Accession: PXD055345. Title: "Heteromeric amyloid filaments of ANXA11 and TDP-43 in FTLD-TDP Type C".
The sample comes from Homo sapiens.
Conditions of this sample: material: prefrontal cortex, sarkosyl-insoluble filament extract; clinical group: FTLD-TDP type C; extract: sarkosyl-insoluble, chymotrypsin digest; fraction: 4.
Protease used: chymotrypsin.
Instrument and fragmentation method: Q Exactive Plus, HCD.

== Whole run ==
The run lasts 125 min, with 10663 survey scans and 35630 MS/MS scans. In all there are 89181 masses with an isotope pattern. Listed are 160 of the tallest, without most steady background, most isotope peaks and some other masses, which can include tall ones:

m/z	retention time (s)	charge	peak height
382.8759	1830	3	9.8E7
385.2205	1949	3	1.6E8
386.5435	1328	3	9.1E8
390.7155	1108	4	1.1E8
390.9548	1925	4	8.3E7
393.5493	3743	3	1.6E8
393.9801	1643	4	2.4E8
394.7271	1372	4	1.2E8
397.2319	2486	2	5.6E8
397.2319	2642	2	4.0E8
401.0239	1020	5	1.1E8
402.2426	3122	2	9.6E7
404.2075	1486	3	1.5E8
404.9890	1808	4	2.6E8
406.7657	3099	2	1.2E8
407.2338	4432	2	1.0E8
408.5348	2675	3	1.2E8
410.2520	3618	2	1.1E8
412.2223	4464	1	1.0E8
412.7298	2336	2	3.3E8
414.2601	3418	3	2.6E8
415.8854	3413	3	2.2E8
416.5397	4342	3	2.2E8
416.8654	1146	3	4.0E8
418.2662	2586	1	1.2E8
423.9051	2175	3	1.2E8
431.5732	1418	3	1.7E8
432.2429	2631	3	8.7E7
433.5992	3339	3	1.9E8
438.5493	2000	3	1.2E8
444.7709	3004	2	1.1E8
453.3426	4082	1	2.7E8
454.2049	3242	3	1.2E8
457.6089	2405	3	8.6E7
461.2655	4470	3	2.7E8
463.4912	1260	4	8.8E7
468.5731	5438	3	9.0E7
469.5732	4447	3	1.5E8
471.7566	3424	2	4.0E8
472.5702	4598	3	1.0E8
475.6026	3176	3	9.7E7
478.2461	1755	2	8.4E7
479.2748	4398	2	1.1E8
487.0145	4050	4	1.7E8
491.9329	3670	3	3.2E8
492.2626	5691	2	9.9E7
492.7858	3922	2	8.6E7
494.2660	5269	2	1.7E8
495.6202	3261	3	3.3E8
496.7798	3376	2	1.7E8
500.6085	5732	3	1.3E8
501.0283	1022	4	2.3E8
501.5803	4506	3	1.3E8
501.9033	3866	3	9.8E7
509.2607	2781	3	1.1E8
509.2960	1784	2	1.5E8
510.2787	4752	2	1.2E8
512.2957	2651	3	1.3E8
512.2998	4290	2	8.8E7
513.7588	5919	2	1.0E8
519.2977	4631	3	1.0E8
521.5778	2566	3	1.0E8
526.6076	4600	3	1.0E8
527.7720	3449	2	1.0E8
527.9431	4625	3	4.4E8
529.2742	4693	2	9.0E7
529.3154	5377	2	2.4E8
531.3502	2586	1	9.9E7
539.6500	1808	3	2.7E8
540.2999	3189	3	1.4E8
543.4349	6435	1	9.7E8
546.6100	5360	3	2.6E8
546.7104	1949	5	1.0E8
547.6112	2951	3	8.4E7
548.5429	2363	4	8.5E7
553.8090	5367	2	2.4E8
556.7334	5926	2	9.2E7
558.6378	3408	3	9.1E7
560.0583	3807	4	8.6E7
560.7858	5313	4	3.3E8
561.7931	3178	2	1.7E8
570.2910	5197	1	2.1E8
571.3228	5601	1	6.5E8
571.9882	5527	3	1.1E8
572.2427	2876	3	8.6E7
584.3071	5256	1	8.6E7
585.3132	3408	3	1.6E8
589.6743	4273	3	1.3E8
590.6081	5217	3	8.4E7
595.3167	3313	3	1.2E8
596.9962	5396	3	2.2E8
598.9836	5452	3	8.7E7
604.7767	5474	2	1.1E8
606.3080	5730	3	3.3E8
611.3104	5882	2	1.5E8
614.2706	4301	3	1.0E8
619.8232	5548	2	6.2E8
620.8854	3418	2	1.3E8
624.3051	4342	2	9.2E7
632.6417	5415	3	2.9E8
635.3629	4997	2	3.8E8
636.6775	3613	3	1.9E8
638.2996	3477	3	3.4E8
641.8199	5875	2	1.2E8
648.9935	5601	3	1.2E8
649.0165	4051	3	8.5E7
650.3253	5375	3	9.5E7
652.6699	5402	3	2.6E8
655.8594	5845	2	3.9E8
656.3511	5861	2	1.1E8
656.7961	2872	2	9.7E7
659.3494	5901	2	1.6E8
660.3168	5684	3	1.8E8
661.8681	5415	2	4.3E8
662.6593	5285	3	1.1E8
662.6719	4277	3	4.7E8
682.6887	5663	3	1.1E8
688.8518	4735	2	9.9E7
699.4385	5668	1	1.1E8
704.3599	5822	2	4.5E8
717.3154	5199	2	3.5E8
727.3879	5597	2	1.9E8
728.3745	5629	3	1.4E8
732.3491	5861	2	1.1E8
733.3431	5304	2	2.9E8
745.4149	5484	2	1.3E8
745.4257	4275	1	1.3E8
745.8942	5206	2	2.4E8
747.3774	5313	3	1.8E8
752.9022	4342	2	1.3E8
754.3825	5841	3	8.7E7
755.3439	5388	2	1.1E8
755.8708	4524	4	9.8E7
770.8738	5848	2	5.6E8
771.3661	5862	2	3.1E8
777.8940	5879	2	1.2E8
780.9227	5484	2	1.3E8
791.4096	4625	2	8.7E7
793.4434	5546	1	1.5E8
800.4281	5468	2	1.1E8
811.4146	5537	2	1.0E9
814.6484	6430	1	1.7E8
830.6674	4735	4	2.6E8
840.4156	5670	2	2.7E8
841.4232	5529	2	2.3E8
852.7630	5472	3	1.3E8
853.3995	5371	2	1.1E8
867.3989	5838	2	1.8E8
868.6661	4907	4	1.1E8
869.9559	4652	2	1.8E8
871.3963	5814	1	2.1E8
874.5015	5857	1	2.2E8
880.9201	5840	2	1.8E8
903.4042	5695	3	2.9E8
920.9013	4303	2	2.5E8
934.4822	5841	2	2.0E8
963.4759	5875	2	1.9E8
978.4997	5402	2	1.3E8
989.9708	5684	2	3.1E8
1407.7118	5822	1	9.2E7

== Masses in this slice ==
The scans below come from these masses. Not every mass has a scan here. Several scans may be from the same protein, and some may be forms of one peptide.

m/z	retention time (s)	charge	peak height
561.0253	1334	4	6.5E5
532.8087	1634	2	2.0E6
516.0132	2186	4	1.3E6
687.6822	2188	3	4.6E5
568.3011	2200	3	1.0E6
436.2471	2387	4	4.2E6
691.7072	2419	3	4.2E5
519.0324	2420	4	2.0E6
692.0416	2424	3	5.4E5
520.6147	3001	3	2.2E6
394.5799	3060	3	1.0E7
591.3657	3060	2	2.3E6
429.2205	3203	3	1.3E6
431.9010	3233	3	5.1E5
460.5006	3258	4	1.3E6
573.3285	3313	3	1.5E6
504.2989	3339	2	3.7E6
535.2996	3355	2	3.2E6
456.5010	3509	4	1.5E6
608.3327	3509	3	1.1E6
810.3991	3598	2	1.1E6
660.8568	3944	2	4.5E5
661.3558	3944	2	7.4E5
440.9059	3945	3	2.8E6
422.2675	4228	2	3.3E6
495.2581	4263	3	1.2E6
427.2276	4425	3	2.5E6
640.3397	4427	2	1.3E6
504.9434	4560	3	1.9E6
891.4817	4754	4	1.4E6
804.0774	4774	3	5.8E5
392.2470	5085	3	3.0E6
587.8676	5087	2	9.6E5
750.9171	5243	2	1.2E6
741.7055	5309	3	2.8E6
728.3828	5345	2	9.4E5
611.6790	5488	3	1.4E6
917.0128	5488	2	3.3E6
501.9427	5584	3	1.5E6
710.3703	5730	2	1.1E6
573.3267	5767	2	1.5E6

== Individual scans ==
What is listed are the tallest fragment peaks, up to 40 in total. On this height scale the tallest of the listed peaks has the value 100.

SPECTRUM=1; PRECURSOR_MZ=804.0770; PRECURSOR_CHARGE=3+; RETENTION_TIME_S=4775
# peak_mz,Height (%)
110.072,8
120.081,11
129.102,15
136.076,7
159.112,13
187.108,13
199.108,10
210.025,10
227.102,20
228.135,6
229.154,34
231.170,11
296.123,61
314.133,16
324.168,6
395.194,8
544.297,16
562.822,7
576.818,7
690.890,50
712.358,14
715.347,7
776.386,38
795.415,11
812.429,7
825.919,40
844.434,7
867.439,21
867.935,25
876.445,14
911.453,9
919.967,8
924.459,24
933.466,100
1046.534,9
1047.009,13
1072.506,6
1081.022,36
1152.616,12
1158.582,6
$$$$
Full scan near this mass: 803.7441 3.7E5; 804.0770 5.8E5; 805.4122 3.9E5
Fragment annotation: immonium H at 110.072, internal VS-CO at 159.112, internal VS at 187.108, internal PE-CO at 199.108, internal PE at 227.102, internal IN at 228.135, y2+ at 231.170, internal PES-H2O at 296.123, internal PES at 314.133, y5+ at 544.297, b13++ at 712.358, b14++ at 776.386, b15++ at 825.919, b8+ at 844.434, b16-H2O++ at 867.439, b16-NH3++ at 867.935, b16++ at 876.445, b17-H2O++ at 924.459, b17++ at 933.466, b20-H2O++ at 1081.022, b11+ at 1158.582
Suggested sequence: RMITEGGVSINHQQVTNPESVL picked at isotope +1
How sure: high, 90%
Source protein: Tyrosine--tRNA ligase, mitochondrial (YARS2, Q9Y2Z4)

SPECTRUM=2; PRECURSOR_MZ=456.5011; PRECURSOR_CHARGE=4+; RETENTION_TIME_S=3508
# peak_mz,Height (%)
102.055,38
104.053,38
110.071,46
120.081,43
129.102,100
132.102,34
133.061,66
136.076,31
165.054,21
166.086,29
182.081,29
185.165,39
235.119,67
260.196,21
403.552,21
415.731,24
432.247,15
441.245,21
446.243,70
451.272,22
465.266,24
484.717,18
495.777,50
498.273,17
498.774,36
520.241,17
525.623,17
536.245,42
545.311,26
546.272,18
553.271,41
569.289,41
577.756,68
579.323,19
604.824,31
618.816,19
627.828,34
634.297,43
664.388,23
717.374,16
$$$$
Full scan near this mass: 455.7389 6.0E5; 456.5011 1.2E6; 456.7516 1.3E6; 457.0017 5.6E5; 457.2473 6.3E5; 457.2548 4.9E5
Fragment annotation: immonium E at 102.055, immonium M at 104.053, immonium H at 110.071, y1+ at 133.061, b8++ at 415.731, b9++ at 465.266, y5-NH3+ at 536.245, y5+ at 553.271, b11++ at 579.323, b7+ at 717.374
Suggested sequence: MGKNTGKIVVELPHSVN
How sure: high, 90%
Source protein: Prostaglandin reductase 3 (PTGR3, Q8N4Q0)

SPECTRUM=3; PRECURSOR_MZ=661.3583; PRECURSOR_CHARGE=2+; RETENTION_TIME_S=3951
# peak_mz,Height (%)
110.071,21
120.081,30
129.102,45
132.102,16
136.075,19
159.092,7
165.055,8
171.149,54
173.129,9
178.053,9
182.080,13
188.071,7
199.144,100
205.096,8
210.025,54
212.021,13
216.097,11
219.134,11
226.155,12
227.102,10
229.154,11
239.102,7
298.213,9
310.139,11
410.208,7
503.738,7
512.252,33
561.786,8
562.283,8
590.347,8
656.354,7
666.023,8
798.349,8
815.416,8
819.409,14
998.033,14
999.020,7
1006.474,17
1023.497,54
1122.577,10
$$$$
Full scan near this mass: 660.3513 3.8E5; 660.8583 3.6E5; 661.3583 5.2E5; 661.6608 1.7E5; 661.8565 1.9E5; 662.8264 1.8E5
Fragment annotation: immonium H at 110.071, immonium W at 159.092, a2+ at 171.149, b2+ at 199.144, y1+ at 205.096, internal PK at 226.155, b3+ at 298.213, y8-NH3++ at 503.738, y8++ at 512.252, y9++ at 561.786, y9++ 13C at 562.283, y6+ at 798.349, y8-NH3+ at 1006.474, y8+ at 1023.497
Suggested sequence: VVVPKLNHNDW picked at isotope +1
How sure: high, 85%
Source protein: V-type proton ATPase subunit C 1 (ATP6V1C1, P21283)

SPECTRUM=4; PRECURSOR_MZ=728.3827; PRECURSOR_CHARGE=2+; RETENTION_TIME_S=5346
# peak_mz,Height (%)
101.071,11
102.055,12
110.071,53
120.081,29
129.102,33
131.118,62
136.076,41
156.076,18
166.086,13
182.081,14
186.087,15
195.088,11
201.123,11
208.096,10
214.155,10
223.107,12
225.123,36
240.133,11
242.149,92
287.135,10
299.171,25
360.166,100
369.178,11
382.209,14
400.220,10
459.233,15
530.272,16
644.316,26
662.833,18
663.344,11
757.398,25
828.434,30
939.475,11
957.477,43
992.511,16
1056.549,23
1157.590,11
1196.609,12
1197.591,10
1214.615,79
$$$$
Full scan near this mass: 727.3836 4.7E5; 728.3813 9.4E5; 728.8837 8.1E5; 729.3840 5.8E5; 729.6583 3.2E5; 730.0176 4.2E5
Fragment annotation: immonium Q at 101.071, immonium E at 102.055, immonium H at 110.071, immonium F at 120.081, y1+ at 166.086, internal QG at 186.087, internal HG at 195.088, internal TV at 201.123, a2+ at 214.155, y2+ at 223.107, b2-NH3+ at 225.123, b2+ at 242.149, internal QGT at 287.135, b3+ at 299.171, y3+ at 360.166, b4-H2O+ at 382.209, b4+ at 400.220, y4+ at 459.233, y5+ at 530.272, y6+ at 644.316, y13-H2O++ at 662.833, y7+ at 757.398, y8+ at 828.434, y9-H2O+ at 939.475, y9+ at 957.477, y10+ at 1056.549, y11+ at 1157.590, y12-H2O+ at 1196.609, y12-NH3+ at 1197.591, y12+ at 1214.615
Suggested sequence: IQGTVEALNAVHGF
How sure: very high, 99%
Source protein: RNA-binding protein Nova-1 (NOVA1, P51513)

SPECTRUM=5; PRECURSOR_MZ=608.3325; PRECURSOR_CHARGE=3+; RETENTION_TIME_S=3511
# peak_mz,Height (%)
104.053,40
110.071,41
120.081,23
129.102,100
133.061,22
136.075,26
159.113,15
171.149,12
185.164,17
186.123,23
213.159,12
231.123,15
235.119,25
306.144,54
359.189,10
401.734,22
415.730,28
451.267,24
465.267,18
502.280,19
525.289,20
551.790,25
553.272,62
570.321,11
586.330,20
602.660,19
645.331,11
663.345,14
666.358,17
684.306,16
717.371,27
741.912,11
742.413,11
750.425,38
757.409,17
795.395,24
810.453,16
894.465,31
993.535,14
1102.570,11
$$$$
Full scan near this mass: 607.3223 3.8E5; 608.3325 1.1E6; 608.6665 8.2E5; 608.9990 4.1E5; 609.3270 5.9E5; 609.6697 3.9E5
The same neutral mass as scan 2, at another charge and at about the same time. Recurring here: that scan's b7+, b8++, b9++, y1+ and y5+.
Fragment annotation: immonium M at 104.053, immonium H at 110.071, y1+ at 133.061, b7++ at 359.189, b8++ at 415.730, b9++ at 465.267, y5+ at 553.272, b11-H2O++ at 570.321, precursor-NH3+++ at 602.660, y6+ at 666.358, b7+ at 717.371, y7+ at 795.395, y8+ at 894.465, y9+ at 993.535
Suggested sequence: MGKNTGKIVVELPHSVN
How sure: high, 90%
Source protein: Prostaglandin reductase 3 (PTGR3, Q8N4Q0)

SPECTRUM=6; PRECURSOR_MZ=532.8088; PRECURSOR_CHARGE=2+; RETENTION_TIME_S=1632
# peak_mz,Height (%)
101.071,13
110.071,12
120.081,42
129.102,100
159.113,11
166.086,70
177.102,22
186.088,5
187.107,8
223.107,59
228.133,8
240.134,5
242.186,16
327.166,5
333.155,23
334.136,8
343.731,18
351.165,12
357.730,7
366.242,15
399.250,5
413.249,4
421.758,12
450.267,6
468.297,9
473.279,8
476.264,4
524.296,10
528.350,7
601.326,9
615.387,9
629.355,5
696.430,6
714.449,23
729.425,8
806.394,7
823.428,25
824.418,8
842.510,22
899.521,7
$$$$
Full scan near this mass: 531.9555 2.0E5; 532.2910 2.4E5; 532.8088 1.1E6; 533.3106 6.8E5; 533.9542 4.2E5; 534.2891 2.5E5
Fragment annotation: immonium Q at 101.071, immonium F at 120.081, internal SV-CO at 159.113, y1+ at 166.086, internal QG at 186.088, internal SV at 187.107, y2+ at 223.107, internal VQ at 228.133, b2+ at 242.186, y3-H2O+ at 333.155, y3-NH3+ at 334.136, y3+ at 351.165, b7++ at 357.730, b8-NH3++ at 413.249, b8++ at 421.758, b9++ at 450.267, y9++ at 476.264, precursor-NH3++ at 524.296, b5+ at 528.350, b6+ at 615.387, b7-H2O+ at 696.430, b7+ at 714.449, y8-NH3+ at 806.394, y8+ at 823.428, b8+ at 842.510, b9+ at 899.521
Suggested sequence: LKKSASVQGF
How sure: very high, 99%
Source protein: Prostaglandin reductase 3 (PTGR3, Q8N4Q0)

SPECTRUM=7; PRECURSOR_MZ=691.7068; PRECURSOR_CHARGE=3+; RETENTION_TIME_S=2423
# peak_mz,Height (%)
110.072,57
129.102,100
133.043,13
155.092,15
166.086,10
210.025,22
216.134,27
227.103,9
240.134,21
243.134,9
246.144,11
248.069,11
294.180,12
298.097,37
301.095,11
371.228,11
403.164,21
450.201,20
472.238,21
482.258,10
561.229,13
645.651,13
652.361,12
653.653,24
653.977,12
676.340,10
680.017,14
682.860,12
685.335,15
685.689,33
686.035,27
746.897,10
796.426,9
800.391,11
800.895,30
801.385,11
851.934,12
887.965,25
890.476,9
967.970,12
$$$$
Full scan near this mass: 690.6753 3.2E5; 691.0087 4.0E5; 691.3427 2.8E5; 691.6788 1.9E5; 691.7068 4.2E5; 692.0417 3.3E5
Fragment annotation: immonium H at 110.072, y1+ at 166.086, b2-H2O+ at 240.134, y2+ at 294.180, b3+ at 371.228, y4+ at 482.258, y6+ at 652.361, precursor-NH3+++ at 686.035, b14++ at 746.897, b15++ at 796.426, y16++ at 851.934, b17++ at 890.476
Suggested sequence: EKLHAATSKNNNLAVTSKF
How sure: high, 90%
Source protein: V-type proton ATPase subunit C 1 (ATP6V1C1, P21283)

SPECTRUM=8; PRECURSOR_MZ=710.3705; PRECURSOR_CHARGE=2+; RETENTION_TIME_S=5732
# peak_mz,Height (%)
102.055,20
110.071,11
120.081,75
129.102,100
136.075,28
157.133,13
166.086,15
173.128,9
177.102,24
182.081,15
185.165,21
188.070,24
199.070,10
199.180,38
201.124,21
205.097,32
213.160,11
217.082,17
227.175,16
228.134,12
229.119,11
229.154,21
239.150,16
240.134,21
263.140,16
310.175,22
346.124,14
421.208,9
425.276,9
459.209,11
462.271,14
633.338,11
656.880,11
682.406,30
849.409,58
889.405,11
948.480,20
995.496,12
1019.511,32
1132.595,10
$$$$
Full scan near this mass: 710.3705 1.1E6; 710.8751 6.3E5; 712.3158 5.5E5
Fragment annotation: immonium F at 120.081, immonium Y at 136.075, y1+ at 205.097, b4-NH3+ at 421.208, b7+ at 849.409, b8+ at 948.480
Suggested sequence: KDPPYFTVLPGW
How sure: moderate, 65%
Source protein: Protein turtle homolog B (IGSF9B, Q9UPX0), if the peptide is right

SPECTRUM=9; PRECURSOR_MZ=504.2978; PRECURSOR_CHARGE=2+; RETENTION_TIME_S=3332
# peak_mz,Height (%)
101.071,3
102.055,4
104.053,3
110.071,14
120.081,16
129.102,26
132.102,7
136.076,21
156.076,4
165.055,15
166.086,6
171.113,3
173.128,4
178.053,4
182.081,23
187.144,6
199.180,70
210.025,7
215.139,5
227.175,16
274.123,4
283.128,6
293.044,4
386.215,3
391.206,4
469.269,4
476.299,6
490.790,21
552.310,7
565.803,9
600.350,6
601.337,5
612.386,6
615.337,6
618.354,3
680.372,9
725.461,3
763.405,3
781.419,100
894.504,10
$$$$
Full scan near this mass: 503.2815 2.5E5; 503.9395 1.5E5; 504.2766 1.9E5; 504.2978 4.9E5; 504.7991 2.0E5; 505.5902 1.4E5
Fragment annotation: immonium Q at 101.071, immonium Y at 136.076, y1+ at 182.081, internal IT-CO at 187.144, a2+ at 199.180, internal IT at 215.139, b2+ at 227.175, y2+ at 283.128, internal TQR at 386.215, y4+ at 552.310, b5+ at 612.386, y5+ at 680.372, b6+ at 725.461, y6-H2O+ at 763.405, y6+ at 781.419, y7+ at 894.504
Suggested sequence: LITQRITY
How sure: very high, 99%
Source protein: RNA-binding protein Nova-1 (NOVA1, P51513)

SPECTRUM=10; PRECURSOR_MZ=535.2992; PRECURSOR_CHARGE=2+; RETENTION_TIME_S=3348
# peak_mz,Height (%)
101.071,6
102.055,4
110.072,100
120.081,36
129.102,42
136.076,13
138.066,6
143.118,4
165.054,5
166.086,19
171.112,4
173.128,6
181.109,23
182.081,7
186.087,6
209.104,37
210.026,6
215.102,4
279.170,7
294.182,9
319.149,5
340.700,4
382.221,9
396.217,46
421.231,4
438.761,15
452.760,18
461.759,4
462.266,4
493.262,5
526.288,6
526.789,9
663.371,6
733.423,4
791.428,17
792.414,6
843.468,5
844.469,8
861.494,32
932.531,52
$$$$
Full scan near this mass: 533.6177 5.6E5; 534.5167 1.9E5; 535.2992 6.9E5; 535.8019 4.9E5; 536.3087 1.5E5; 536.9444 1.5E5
Fragment annotation: immonium Q at 101.071, immonium H at 110.072, immonium F at 120.081, internal IG-CO at 143.118, y1+ at 166.086, internal IG at 171.112, a2+ at 181.109, internal GQ at 186.087, b2+ at 209.104, y2+ at 279.170, b3-H2O+ at 319.149, b7++ at 396.217, b8++ at 452.760, b4+ at 493.262, precursor-H2O++ at 526.288, precursor-NH3++ at 526.789, b6+ at 663.371, b7+ at 791.428, y7-NH3+ at 844.469, y7+ at 861.494, y8+ at 932.531
Suggested sequence: HAQRIGQLF
How sure: very high, 99%
Source protein: Protein bassoon (BSN, Q9UPA5)

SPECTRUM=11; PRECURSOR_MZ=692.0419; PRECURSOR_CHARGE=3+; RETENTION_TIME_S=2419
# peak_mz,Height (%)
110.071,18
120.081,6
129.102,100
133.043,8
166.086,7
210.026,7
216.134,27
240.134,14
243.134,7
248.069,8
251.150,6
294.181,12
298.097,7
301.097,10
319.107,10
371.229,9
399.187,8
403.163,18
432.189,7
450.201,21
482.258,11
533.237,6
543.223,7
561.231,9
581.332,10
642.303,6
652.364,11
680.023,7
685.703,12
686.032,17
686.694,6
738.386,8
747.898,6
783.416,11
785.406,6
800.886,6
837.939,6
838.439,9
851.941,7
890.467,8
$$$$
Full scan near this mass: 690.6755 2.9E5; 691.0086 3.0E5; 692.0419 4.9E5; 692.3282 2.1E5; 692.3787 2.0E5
Fragment annotation: immonium H at 110.071, immonium F at 120.081, y1+ at 166.086, b2-H2O+ at 240.134, y2+ at 294.181, b3+ at 371.229, y4+ at 482.258, y5+ at 581.332, y6+ at 652.364, precursor-H2O+++ at 685.703, precursor-NH3+++ at 686.032, b14-NH3++ at 738.386, y14++ at 747.898, y15++ at 783.416, b16-H2O++ at 837.939, b8+ at 838.439, y16++ at 851.941, b17++ at 890.467
Suggested sequence: EKLHAATSKNNNLAVTSKF picked at isotope +1
How sure: very high, 99%
Source protein: V-type proton ATPase subunit C 1 (ATP6V1C1, P21283)

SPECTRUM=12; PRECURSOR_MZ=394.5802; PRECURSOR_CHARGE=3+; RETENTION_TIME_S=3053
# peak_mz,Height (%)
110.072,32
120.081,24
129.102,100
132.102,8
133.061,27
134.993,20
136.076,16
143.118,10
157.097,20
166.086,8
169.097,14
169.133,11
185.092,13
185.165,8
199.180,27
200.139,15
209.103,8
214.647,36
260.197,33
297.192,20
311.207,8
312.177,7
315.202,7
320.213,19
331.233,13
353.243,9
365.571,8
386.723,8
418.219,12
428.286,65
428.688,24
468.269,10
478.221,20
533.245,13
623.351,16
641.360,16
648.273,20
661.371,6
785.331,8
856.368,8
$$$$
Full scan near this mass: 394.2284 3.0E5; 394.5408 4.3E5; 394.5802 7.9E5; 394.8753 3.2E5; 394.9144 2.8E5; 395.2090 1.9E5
Fragment annotation: y1+ at 132.102, a2+ at 157.097, b2+ at 185.092, y4++ at 214.647, y2+ at 260.197, internal PAK at 297.192, b7-H2O++ at 312.177, y3+ at 331.233, y11+++ at 365.571, y4+ at 428.286, b7-H2O+ at 623.351, b7+ at 641.360
Suggested sequence: SPVKAGTLPAKL
How sure: very high, 99%
Source protein: Prostaglandin reductase 3 (PTGR3, Q8N4Q0)
Likely also present: LIVAHDDGRW [z=3] - y3+ at 418.219, y4+ at 533.245, y5+ at 648.273, y6+ at 785.331, y7+ at 856.368

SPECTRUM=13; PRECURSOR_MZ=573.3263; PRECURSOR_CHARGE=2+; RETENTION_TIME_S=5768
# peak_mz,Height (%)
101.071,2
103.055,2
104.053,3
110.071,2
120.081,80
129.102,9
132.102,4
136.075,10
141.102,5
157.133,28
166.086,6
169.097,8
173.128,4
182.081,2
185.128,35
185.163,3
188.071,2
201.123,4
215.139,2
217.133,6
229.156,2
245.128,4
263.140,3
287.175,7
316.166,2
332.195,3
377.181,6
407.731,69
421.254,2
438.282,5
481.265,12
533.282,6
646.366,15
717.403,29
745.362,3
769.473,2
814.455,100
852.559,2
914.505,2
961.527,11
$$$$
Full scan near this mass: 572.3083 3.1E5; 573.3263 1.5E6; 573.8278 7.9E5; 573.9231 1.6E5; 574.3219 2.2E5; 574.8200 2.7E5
Fragment annotation: immonium F at 120.081, internal PA-CO at 141.102, a2+ at 157.133, y1+ at 166.086, internal PA at 169.097, b2+ at 185.128, internal FP-CO at 217.133, internal FP at 245.128, internal FPA at 316.166, b3+ at 332.195, y4+ at 377.181, y8++ at 407.731, internal PALR at 438.282, y9++ at 481.265, y5+ at 533.282, y6+ at 646.366, y7+ at 717.403, b7+ at 769.473, y8+ at 814.455, y9+ at 961.527
Suggested sequence: ALFPALRPGGF
How sure: very high, 99%
Source protein: Sequestosome-1 (SQSTM1, Q13501)

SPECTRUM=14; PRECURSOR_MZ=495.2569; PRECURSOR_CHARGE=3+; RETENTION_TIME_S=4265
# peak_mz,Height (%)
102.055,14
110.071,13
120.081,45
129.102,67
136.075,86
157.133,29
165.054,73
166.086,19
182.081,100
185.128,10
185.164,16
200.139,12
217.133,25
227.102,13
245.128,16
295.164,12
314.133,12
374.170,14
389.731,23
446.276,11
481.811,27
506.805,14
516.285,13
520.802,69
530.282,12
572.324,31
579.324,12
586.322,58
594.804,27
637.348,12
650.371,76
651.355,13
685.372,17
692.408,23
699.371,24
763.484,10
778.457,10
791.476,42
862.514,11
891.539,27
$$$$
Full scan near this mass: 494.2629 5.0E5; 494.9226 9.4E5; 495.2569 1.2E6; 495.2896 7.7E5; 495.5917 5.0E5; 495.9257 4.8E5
Fragment annotation: immonium E at 102.055, immonium F at 120.081, immonium Y at 136.075, y1+ at 182.081, a2+ at 200.139, y2+ at 295.164, internal PFE at 374.170, b9++ at 530.282, b10++ at 594.804
Suggested sequence: LNRDKTSPFELY picked at isotope +1
How sure: high, 90%
Source protein: Tyrosine--tRNA ligase, mitochondrial (YARS2, Q9Y2Z4)

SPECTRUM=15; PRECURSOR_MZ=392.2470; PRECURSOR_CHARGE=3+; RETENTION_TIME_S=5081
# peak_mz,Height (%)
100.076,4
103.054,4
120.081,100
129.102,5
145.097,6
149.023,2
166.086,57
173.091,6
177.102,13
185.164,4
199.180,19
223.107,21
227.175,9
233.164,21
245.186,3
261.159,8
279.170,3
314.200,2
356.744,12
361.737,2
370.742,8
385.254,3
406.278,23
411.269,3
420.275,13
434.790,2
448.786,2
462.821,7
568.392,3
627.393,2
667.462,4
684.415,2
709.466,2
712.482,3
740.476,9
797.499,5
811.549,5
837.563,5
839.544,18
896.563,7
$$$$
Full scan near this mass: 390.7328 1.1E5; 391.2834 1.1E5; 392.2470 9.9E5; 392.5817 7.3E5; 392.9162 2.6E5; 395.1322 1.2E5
Fragment annotation: immonium F at 120.081, a2+ at 145.097, y1+ at 166.086, b2+ at 173.091, internal LI-CO at 199.180, y2+ at 223.107, internal LI at 227.175, b6++ at 314.200, b7-H2O++ at 361.737, b7++ at 370.742, b8-H2O++ at 411.269, b8++ at 420.275, b6+ at 627.393, a7+ at 712.482, b7+ at 740.476, a8+ at 811.549, b8+ at 839.544
Suggested sequence: ATKGRLIVIGF
How sure: very high, 99%
Source protein: Prostaglandin reductase 3 (PTGR3, Q8N4Q0)

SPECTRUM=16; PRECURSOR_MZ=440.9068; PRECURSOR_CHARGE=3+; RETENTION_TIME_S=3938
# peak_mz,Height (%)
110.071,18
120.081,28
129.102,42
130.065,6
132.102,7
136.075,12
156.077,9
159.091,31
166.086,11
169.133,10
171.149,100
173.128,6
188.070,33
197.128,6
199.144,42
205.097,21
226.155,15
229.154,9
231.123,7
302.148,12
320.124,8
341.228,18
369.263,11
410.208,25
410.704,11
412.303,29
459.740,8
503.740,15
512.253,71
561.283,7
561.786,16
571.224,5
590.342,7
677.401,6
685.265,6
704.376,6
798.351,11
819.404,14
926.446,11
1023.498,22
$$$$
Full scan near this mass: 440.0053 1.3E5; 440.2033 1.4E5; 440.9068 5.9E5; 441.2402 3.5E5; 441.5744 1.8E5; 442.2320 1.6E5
Fragment annotation: immonium H at 110.071, immonium W at 159.091, internal VP-CO at 169.133, a2+ at 171.149, internal VP at 197.128, b2+ at 199.144, y1+ at 205.097, internal PK at 226.155, y2+ at 320.124, y8-NH3++ at 503.740, y8++ at 512.253, y9++ at 561.786, y4+ at 571.224, internal PKLNH at 590.342, y5+ at 685.265, y6+ at 798.351, y7+ at 926.446, y8+ at 1023.498
Suggested sequence: VVVPKLNHNDW
How sure: very high, 99%
Source protein: V-type proton ATPase subunit C 1 (ATP6V1C1, P21283)

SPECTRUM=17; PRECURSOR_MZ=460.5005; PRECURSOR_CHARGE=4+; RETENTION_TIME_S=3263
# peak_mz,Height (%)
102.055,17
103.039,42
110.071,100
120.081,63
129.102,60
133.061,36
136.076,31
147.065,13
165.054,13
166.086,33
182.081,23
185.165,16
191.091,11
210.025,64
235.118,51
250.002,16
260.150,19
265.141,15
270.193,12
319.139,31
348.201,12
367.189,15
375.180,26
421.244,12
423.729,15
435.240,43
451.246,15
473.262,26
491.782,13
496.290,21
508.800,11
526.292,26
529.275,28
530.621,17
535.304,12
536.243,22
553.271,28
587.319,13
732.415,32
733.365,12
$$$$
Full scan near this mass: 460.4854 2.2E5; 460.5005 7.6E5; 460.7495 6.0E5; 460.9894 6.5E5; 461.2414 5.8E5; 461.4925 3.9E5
Relative to scan 5, this peptide measures about 16.00 Da heavier. The peaks in common include scan 5's y1+ and y5+. Shifted by that mass, divided by the ion's charge: that scan's b7+ to 733.365, b7++ to 367.189, b8++ to 423.729, b9++ to 473.262.
Fragment annotation: immonium E at 102.055, immonium H at 110.071, y1+ at 133.061, internal LPH at 348.201, b7++ at 367.189, b8++ at 423.729, b9++ at 473.262, y5-NH3+ at 536.243, y5+ at 553.271, b11++ at 587.319, b7+ at 733.365
Suggested sequence: M[Oxidation]GKNTGKIVVELPHSVN
How sure: high, 90%
Source protein: Prostaglandin reductase 3 (PTGR3, Q8N4Q0)

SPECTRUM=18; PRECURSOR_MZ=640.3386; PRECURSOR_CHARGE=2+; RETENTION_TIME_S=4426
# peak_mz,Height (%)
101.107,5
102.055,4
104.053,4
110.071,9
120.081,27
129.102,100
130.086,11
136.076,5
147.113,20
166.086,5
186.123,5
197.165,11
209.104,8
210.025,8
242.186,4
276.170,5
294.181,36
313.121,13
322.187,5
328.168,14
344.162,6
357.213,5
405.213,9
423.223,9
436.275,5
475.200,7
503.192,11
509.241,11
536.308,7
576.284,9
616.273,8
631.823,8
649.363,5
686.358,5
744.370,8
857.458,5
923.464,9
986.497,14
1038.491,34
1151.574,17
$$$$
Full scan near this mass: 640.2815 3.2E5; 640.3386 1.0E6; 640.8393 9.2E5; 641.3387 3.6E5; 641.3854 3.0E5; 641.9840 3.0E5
Fragment annotation: a1+ at 101.107, immonium E at 102.055, immonium F at 120.081, y1-H2O+ at 129.102, y1-NH3+ at 130.086, y1+ at 147.113, b2+ at 242.186, y2-H2O+ at 276.170, y2+ at 294.181, b3+ at 357.213, y3-H2O+ at 405.213, y3+ at 423.223, internal IDC[Carbamidomethyl]N at 503.192, y4+ at 536.308, precursor-NH3++ at 631.823, b6+ at 744.370, b7+ at 857.458, y7+ at 923.464, b8+ at 986.497, y8+ at 1038.491, y9+ at 1151.574
Suggested sequence: KIDC[Carbamidomethyl]NLLEFK
How sure: very high, 99%
Source protein: V-type proton ATPase subunit C 1 (ATP6V1C1, P21283)

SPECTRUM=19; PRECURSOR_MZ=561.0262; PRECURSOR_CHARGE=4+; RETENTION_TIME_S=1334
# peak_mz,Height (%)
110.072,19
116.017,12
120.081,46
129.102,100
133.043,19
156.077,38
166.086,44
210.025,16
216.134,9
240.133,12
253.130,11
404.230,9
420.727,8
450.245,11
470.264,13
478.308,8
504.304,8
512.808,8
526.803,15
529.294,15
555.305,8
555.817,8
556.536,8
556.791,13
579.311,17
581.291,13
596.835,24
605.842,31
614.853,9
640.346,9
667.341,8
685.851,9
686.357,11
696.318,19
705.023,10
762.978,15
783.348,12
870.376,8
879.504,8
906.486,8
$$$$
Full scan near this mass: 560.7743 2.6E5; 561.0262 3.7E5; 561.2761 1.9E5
Fragment annotation: immonium H at 110.072, immonium F at 120.081, immonium C(cam) at 133.043, y1+ at 166.086, b2+ at 216.134, b11+++ at 404.230, b7++ at 420.727, b8++ at 470.264, b9++ at 526.803, y5+ at 581.291, b11-H2O++ at 596.835, b11++ at 605.842, b12++ at 685.851, b6-NH3+ at 686.357, y6+ at 696.318, y7+ at 783.348, y8+ at 870.376
Suggested sequence: SKKAKC[Carbamidomethyl]HVIGTC[Carbamidomethyl]SSDEKSAF picked at isotope +1
How sure: very high, 99%
Source protein: Prostaglandin reductase 3 (PTGR3, Q8N4Q0)

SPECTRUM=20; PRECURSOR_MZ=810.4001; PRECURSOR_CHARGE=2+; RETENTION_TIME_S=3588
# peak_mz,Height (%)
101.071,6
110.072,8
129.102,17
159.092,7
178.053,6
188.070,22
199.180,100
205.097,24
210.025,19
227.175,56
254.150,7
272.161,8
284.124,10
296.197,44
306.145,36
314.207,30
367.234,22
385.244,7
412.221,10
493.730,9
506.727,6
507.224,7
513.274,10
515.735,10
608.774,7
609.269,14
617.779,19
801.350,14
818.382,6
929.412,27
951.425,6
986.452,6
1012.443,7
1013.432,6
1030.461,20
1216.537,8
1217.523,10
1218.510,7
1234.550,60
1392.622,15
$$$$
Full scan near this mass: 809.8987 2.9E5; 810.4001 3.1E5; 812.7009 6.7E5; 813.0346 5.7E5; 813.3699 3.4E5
Fragment annotation: immonium Q at 101.071, immonium W at 159.092, a2+ at 199.180, y1+ at 205.097, b2+ at 227.175, internal ISA-H2O at 254.150, internal ISA at 272.161, internal PGE at 284.124, b3-H2O+ at 296.197, y2+ at 306.145, b3+ at 314.207, b4-H2O+ at 367.234, b4+ at 385.244, internal PGEK at 412.221, y10-H2O++ at 608.774, y10-NH3++ at 609.269, y10++ at 617.779, y10-H2O+ at 1216.537, y10-NH3+ at 1217.523, y10+ at 1234.550, y12+ at 1392.622
Suggested sequence: LISAPGEKTC[Carbamidomethyl]QQTW picked at isotope +1
How sure: high, 90%
Source protein: V-type proton ATPase subunit C 1 (ATP6V1C1, P21283)

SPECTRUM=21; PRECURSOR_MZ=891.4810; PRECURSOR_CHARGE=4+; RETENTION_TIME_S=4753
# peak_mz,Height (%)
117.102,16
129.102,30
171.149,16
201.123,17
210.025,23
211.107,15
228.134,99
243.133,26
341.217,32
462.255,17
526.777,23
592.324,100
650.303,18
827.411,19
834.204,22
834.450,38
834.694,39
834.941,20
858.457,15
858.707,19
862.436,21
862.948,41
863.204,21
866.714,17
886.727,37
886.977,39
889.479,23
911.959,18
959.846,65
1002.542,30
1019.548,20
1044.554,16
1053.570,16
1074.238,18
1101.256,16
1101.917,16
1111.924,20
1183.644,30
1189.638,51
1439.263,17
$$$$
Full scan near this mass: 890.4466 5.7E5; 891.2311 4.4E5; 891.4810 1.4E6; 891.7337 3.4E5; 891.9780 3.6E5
Fragment annotation: internal LS at 201.123, b2-NH3+ at 211.107, b2+ at 228.134, y2-H2O+ at 243.133, b3+ at 341.217, y10++ at 592.324, y30++++ at 834.204, y30++++ 13C at 834.450, y30++++ 13C2 at 834.694, y30++++ 13C3 at 834.941, precursor-NH3++++ at 886.727, precursor-NH3++++ 13C at 886.977, y26+++ at 959.846, y27+++ at 1002.542, y29+++ at 1074.238, y30+++ at 1111.924, y10+ at 1183.644, b22++ at 1189.638, y26++ at 1439.263
Suggested sequence: VQLSQKPDGINLQERVVTVSGEPEQNRKAVEL picked at isotope +2
How sure: low, 60%
Source protein: RNA-binding protein Nova-1 (NOVA1, P51513), if the peptide is right

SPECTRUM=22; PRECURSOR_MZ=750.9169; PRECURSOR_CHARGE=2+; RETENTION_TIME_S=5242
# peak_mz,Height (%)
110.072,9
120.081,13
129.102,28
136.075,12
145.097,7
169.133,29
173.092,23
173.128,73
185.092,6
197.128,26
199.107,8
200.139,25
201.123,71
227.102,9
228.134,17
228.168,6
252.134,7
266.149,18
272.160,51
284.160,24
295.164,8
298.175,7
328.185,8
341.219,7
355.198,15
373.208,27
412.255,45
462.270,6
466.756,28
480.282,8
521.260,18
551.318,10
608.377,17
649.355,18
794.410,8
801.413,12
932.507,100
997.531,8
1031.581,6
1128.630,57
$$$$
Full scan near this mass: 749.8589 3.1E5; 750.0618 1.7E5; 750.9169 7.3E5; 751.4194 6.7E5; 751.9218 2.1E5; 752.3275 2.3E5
Fragment annotation: immonium Y at 136.075, internal AT-CO at 145.097, internal PV-CO at 169.133, internal AT at 173.092, a2+ at 173.128, internal PS at 185.092, internal PV at 197.128, internal TP at 199.107, b2+ at 201.123, internal PE at 227.102, internal VK at 228.168, internal VPS-H2O at 266.149, b3+ at 272.160, internal VPS at 284.160, y2+ at 295.164, internal TPV at 298.175, b4-H2O+ at 355.198, b4+ at 373.208, internal PSVK at 412.255, y8++ at 466.756, internal PVPSV at 480.282, y4+ at 521.260, b6-H2O+ at 551.318, internal PVPSVK at 608.377, y5+ at 649.355, y8+ at 932.507, y9+ at 1031.581, y10+ at 1128.630
Suggested sequence: SIATPVPSVKPEYL
How sure: very high, 99%
Source protein: Prostaglandin reductase 3 (PTGR3, Q8N4Q0)

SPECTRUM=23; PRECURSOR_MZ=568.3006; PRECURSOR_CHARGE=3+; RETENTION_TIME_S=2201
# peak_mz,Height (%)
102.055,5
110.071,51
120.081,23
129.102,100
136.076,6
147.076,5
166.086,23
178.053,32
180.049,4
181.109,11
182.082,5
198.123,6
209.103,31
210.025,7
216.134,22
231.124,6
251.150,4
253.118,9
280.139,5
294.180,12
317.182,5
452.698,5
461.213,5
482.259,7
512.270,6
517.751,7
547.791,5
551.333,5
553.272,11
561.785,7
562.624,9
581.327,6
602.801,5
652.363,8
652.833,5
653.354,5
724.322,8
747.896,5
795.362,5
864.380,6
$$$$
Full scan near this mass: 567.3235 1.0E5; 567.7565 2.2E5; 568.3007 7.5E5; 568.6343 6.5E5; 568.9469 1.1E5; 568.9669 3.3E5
Compared with scan 7, the neutral mass is about 370.22 Da lighter. Shared peaks include scan 7's y1+, y2+, y4+ and y6+. Moved by the same mass, divided by the ion's charge: scan 7's b14++ to 561.785 (b11++ here).
Fragment annotation: immonium H at 110.071, immonium F at 120.081, y1+ at 166.086, a2+ at 181.109, internal SK-H2O at 198.123, b2+ at 209.103, internal SK at 216.134, b3+ at 280.139, y2+ at 294.180, internal TSK at 317.182, b9-NH3++ at 461.213, y4+ at 482.259, b10-NH3++ at 517.751, b11-NH3++ at 553.272, b11++ at 561.785, precursor-NH3+++ at 562.624, y5+ at 581.327, b12-NH3++ at 602.801, y6+ at 652.363, b13-H2O++ at 652.833, y14++ at 747.896
Suggested sequence: HAATSKNNNLAVTSKF
How sure: high, 90%
Source protein: V-type proton ATPase subunit C 1 (ATP6V1C1, P21283)

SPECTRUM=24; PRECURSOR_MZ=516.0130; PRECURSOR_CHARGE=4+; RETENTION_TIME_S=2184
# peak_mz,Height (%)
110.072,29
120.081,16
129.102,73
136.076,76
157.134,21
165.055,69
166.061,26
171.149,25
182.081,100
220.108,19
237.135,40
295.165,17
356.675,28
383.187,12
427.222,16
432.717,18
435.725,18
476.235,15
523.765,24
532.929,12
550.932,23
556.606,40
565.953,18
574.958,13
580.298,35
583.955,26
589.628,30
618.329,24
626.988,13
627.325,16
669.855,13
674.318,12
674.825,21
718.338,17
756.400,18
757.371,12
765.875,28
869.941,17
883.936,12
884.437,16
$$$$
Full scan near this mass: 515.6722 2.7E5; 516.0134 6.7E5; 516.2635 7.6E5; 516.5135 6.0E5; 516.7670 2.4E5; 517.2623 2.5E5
Fragment annotation: immonium H at 110.072, immonium Y at 136.076, y1+ at 182.081, b2+ at 237.135, y2+ at 295.165, b8++ at 432.717, b9++ at 476.235, b15+++ at 565.953, b16+++ at 589.628, b17+++ at 627.325, b16++ at 883.936, y15++ at 884.437
Suggested sequence: VHGREGLDSAKRC[Carbamidomethyl]TQALY
How sure: high, 90%
Source protein: Tyrosine--tRNA ligase, mitochondrial (YARS2, Q9Y2Z4)

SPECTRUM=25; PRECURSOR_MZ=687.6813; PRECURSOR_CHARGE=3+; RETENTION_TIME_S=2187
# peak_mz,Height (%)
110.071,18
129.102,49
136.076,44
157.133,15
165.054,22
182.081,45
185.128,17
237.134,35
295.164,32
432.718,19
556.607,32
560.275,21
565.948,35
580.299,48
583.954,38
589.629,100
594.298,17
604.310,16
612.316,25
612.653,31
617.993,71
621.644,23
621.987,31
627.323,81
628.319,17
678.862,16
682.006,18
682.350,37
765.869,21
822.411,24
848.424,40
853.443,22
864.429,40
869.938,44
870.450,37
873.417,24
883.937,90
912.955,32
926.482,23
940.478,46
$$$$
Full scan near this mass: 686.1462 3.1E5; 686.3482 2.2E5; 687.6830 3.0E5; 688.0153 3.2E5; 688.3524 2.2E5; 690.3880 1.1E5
The same neutral mass as scan 24, at another charge and at about the same time. The peaks in common include scan 24's b2+, b8++, b16++, y1+ and y2+.
Fragment annotation: immonium H at 110.071, immonium Y at 136.076, y1+ at 182.081, b2+ at 237.134, y2+ at 295.164, b8++ at 432.718, precursor-NH3+++ at 682.006, b15++ at 848.424, b8+ at 864.429, b16++ at 883.937, y16++ at 912.955, b17++ at 940.478
Suggested sequence: VHGREGLDSAKRC[Carbamidomethyl]TQALY
How sure: high, 90%
Source protein: Tyrosine--tRNA ligase, mitochondrial (YARS2, Q9Y2Z4)

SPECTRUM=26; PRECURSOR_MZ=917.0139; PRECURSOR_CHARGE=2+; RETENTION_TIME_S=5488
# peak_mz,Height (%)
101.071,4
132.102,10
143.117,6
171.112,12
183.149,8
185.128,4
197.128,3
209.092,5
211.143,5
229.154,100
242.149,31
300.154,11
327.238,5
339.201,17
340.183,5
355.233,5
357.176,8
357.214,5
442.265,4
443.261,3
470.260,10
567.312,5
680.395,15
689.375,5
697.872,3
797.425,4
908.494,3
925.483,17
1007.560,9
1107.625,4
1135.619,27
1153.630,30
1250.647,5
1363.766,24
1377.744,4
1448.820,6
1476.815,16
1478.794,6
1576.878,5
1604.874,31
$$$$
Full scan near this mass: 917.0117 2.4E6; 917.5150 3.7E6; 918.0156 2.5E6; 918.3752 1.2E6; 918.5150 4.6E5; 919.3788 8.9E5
Fragment annotation: immonium Q at 101.071, y1+ at 132.102, a2+ at 143.117, b2+ at 171.112, internal LA at 185.128, y2-H2O+ at 211.143, y2+ at 229.154, b3+ at 242.149, internal ALD at 300.154, a4+ at 327.238, y3-H2O+ at 339.201, y3-NH3+ at 340.183, b4+ at 355.233, y3+ at 357.214, a5+ at 442.265, b5+ at 470.260, b6+ at 567.312, b7+ at 680.395, b14++ at 689.375, precursor-NH3++ at 908.494, y11-H2O+ at 1135.619, y11+ at 1153.630, y13+ at 1363.766, b14+ at 1377.744, a15+ at 1448.820, b15+ at 1476.815, y14+ at 1478.794, a16+ at 1576.878, b16+ at 1604.874
Suggested sequence: GLALDPIPGRQSTAVQPL
How sure: very high, 99%
Source protein: Protein bassoon (BSN, Q9UPA5)

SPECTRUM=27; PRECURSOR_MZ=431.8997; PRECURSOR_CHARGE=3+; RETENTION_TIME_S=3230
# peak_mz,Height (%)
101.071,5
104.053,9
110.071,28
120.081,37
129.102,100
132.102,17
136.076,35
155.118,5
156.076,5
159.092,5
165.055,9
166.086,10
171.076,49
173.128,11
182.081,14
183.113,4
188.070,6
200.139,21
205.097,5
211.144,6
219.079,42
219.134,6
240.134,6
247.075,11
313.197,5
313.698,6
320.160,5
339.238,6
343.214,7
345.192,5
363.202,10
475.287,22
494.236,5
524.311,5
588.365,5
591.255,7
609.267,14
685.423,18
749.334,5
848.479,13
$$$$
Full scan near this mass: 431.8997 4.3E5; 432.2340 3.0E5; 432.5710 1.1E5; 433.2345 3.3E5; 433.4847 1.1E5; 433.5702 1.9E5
Fragment annotation: immonium Q at 101.071, immonium M at 104.053, y1+ at 132.102, immonium Y at 136.076, a2+ at 219.079, y2+ at 219.134, b2+ at 247.075, internal PIK at 339.238, y6++ at 343.214, internal AKY at 363.202, y4+ at 475.287, y9++ at 524.311, y5+ at 588.365, b5-H2O+ at 591.255, b5+ at 609.267, y6+ at 685.423, y7+ at 848.479
Suggested sequence: DMAKYPIKQSL
How sure: very high, 99%
Source protein: V-type proton ATPase subunit C 1 (ATP6V1C1, P21283)

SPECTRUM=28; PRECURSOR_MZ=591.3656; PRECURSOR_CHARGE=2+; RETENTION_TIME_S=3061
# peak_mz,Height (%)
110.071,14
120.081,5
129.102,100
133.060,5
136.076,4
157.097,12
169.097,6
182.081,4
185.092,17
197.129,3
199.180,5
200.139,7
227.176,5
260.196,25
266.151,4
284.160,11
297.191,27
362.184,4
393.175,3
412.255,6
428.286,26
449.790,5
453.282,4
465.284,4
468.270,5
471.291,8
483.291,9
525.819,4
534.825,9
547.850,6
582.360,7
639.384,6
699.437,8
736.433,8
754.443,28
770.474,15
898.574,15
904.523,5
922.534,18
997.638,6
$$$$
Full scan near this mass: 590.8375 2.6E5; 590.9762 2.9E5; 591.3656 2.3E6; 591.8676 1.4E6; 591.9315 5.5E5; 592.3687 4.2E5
The same neutral mass as scan 12, at another charge and at about the same time. Shared peaks include that scan's b2+, y2+ and y4+.
Fragment annotation: a2+ at 157.097, internal PA at 169.097, b2+ at 185.092, internal PV at 197.129, internal KA at 200.139, y2+ at 260.196, b3-H2O+ at 266.151, b3+ at 284.160, internal PAK at 297.191, b4+ at 412.255, y4+ at 428.286, y9++ at 449.790, internal PVKAG at 453.282, b5-H2O+ at 465.284, b5+ at 483.291, b11++ at 525.819, y11++ at 547.850, precursor-H2O++ at 582.360, y7+ at 699.437, b8-H2O+ at 736.433, b8+ at 754.443, y8+ at 770.474, y9+ at 898.574, b10-H2O+ at 904.523, b10+ at 922.534, y10+ at 997.638
Suggested sequence: SPVKAGTLPAKL
How sure: very high, 99%
Source protein: Prostaglandin reductase 3 (PTGR3, Q8N4Q0)

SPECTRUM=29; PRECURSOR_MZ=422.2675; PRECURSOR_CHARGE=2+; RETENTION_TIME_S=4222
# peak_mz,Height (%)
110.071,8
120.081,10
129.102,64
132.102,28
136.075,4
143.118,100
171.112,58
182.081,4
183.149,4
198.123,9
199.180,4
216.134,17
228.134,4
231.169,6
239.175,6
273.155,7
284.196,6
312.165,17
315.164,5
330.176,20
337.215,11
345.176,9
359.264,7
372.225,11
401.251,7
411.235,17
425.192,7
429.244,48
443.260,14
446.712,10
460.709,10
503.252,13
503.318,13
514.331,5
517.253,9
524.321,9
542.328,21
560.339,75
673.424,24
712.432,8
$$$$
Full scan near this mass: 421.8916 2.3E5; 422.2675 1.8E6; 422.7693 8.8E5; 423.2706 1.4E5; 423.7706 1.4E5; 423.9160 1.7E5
Fragment annotation: y1+ at 132.102, a2+ at 143.118, b2+ at 171.112, internal SK-H2O at 198.123, internal SK at 216.134, internal LGG at 228.134, y2+ at 231.169, internal GSK at 273.155, b3+ at 284.196, internal LGGS at 315.164, internal GGSK at 330.176, y7++ at 337.215, y3+ at 359.264, internal GSKV at 372.225, y5+ at 503.318, y6-H2O+ at 542.328, y6+ at 560.339, y7+ at 673.424, b8+ at 712.432
Suggested sequence: GLLGGSKVL
How sure: very high, 99%
Source protein: 1-acyl-sn-glycerol-3-phosphate acyltransferase delta (AGPAT4, Q9NRZ5)

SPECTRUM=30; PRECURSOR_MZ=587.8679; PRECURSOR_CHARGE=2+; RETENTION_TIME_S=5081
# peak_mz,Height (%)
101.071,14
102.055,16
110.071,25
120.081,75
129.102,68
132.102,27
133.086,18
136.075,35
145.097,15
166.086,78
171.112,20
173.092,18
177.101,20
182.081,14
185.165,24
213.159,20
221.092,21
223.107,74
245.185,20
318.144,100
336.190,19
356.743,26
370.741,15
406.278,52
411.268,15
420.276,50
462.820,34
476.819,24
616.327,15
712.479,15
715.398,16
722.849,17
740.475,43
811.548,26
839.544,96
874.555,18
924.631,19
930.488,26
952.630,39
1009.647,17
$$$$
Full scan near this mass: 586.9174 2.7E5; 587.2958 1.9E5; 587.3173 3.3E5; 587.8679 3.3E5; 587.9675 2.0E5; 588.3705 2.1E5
The same neutral mass as scan 15, at another charge and at about the same time. Recurring here: scan 15's b2+, b7+, b7++, b8+, b8++, y1+ and y2+.
Fragment annotation: immonium F at 120.081, a2+ at 145.097, y1+ at 166.086, internal IG at 171.112, b2+ at 173.092, internal IV-CO at 185.165, internal IV at 213.159, y2+ at 223.107, y3+ at 336.190, b7++ at 370.741, b8-H2O++ at 411.268, b8++ at 420.276, b9++ at 476.819, a7+ at 712.479, b7+ at 740.475, a8+ at 811.548, b8+ at 839.544, y8+ at 874.555, a9+ at 924.631, b9+ at 952.630, b10+ at 1009.647
Suggested sequence: ATKGRLIVIGF
How sure: very high, 99%
Source protein: Prostaglandin reductase 3 (PTGR3, Q8N4Q0)

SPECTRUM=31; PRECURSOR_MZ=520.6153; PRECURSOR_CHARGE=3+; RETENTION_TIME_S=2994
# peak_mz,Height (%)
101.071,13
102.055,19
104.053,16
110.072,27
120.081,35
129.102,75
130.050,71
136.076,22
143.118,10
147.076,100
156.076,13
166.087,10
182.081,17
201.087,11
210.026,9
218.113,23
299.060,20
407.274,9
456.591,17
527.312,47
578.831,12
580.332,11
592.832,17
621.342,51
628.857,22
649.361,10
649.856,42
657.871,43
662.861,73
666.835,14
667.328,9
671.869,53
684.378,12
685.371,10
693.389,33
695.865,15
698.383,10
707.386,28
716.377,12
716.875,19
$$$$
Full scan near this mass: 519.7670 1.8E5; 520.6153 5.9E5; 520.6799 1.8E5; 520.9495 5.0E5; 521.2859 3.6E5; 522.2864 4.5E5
Fragment annotation: immonium Q at 101.071, immonium M at 104.053, y1-NH3+ at 130.050, y1+ at 147.076, y2-NH3+ at 201.087, y2+ at 218.113, b9++ at 527.312, b5-H2O+ at 580.332, b10++ at 592.832, b11++ at 621.342, b12-H2O++ at 662.861, b12++ at 671.869, b13-H2O++ at 698.383, b13++ at 707.386
Suggested sequence: ARRDVLITQMGTAQ
How sure: high, 90%
Source protein: Protein bassoon (BSN, Q9UPA5)

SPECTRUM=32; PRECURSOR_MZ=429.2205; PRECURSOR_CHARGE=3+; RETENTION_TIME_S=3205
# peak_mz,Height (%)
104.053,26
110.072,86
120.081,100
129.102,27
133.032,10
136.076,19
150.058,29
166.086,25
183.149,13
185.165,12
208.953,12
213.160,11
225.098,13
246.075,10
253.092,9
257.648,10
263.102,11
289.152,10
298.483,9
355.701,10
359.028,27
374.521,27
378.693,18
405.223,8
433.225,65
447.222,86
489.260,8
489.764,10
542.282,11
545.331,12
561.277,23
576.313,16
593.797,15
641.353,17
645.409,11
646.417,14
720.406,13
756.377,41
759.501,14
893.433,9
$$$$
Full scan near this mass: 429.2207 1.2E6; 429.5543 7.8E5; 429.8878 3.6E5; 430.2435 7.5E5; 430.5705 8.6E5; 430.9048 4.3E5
Fragment annotation: immonium H at 110.072, immonium F at 120.081, y1+ at 166.086, internal DH-CO at 225.098, internal DH at 253.092, y2-NH3+ at 263.102, b6++ at 378.693, b3+ at 405.223, b7++ at 447.222, b4+ at 542.282, b5+ at 641.353, b6+ at 756.377, b7+ at 893.433
Suggested sequence: RFTHVDHINF
How sure: very high, 99%
Source protein: FAST kinase domain-containing protein 5, mitochondrial (FASTKD5, Q7L8L6)

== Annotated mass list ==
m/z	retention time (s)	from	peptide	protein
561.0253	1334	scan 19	SKKAKC[Carbamidomethyl]HVIGTC[Carbamidomethyl]SSDEKSAF picked at isotope +1	PTGR3
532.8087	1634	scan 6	LKKSASVQGF	PTGR3
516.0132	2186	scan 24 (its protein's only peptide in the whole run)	VHGREGLDSAKRC[Carbamidomethyl]TQALY	YARS2 (rests on one peptide)
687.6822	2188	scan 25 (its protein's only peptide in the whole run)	VHGREGLDSAKRC[Carbamidomethyl]TQALY	YARS2 (rests on one peptide)
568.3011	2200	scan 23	HAATSKNNNLAVTSKF	ATP6V1C1
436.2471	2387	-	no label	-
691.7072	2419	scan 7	EKLHAATSKNNNLAVTSKF	ATP6V1C1
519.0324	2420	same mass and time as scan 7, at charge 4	EKLHAATSKNNNLAVTSKF	ATP6V1C1
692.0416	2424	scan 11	EKLHAATSKNNNLAVTSKF picked at isotope +1	ATP6V1C1
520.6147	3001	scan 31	ARRDVLITQMGTAQ	BSN
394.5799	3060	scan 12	SPVKAGTLPAKL	PTGR3
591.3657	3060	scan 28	SPVKAGTLPAKL	PTGR3
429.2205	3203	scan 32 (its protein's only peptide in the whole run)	RFTHVDHINF	FASTKD5 (rests on one peptide)
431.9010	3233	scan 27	DMAKYPIKQSL	ATP6V1C1
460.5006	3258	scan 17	M[Oxidation]GKNTGKIVVELPHSVN	PTGR3
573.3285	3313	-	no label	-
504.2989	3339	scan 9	LITQRITY	NOVA1
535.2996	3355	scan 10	HAQRIGQLF	BSN
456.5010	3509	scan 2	MGKNTGKIVVELPHSVN	PTGR3
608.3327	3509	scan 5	MGKNTGKIVVELPHSVN	PTGR3
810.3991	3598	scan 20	LISAPGEKTC[Carbamidomethyl]QQTW picked at isotope +1	ATP6V1C1
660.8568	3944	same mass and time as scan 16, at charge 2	VVVPKLNHNDW	ATP6V1C1
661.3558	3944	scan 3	VVVPKLNHNDW picked at isotope +1	ATP6V1C1
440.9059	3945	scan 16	VVVPKLNHNDW	ATP6V1C1
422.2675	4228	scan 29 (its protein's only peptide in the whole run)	GLLGGSKVL	AGPAT4 (rests on one peptide)
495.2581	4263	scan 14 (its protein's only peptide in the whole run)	LNRDKTSPFELY picked at isotope +1	YARS2 (rests on one peptide)
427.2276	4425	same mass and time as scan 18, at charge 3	KIDC[Carbamidomethyl]NLLEFK	ATP6V1C1
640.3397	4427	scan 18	KIDC[Carbamidomethyl]NLLEFK	ATP6V1C1
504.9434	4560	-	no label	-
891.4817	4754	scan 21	VQLSQKPDGINLQERVVTVSGEPEQNRKAVEL picked at isotope +2 (uncertain)	NOVA1, if the peptide is right
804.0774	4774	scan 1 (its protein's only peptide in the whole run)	RMITEGGVSINHQQVTNPESVL picked at isotope +1	YARS2 (rests on one peptide)
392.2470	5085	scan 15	ATKGRLIVIGF	PTGR3
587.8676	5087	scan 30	ATKGRLIVIGF	PTGR3
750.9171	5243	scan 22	SIATPVPSVKPEYL	PTGR3
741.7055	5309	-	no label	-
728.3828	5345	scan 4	IQGTVEALNAVHGF	NOVA1
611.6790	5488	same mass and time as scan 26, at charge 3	GLALDPIPGRQSTAVQPL	BSN
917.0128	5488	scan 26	GLALDPIPGRQSTAVQPL	BSN
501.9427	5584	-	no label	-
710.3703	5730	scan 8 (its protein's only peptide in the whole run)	KDPPYFTVLPGW (uncertain)	IGSF9B, if the peptide is right (rests on one peptide)
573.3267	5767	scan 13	ALFPALRPGGF	SQSTM1

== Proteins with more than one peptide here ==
- Scans 1, 14, 24 and 25: 3 peptides of Tyrosine--tRNA ligase, mitochondrial (YARS2, Q9Y2Z4). These scans cover residues 292-303, 357-374 and 427-448 of its 477 residues.
- Scans 2, 5, 6, 12, 15, 17, 19, 22, 28 and 30: 6 peptides of Prostaglandin reductase 3 (PTGR3, Q8N4Q0). These scans cover residues 138-151, 193-212, 261-271, 282-303 and 358-374 of its 377 residues.
- Scans 3, 7, 11, 16, 18, 20, 23 and 27: 6 peptides of V-type proton ATPase subunit C 1 (ATP6V1C1, P21283). These scans cover residues 6-38, 108-118, 187-197 and 373-382 of its 382 residues.
- Scans 4 and 9: 2 peptides of RNA-binding protein Nova-1 (NOVA1, P51513). These scans cover residues 102-115 and 487-494 of its 507 residues. Scan 21 may belong here too.
- Scans 10, 26 and 31: 3 peptides of Protein bassoon (BSN, Q9UPA5). These scans cover residues 1697-1714, 1812-1825 and 1997-2005 of its 3926 residues.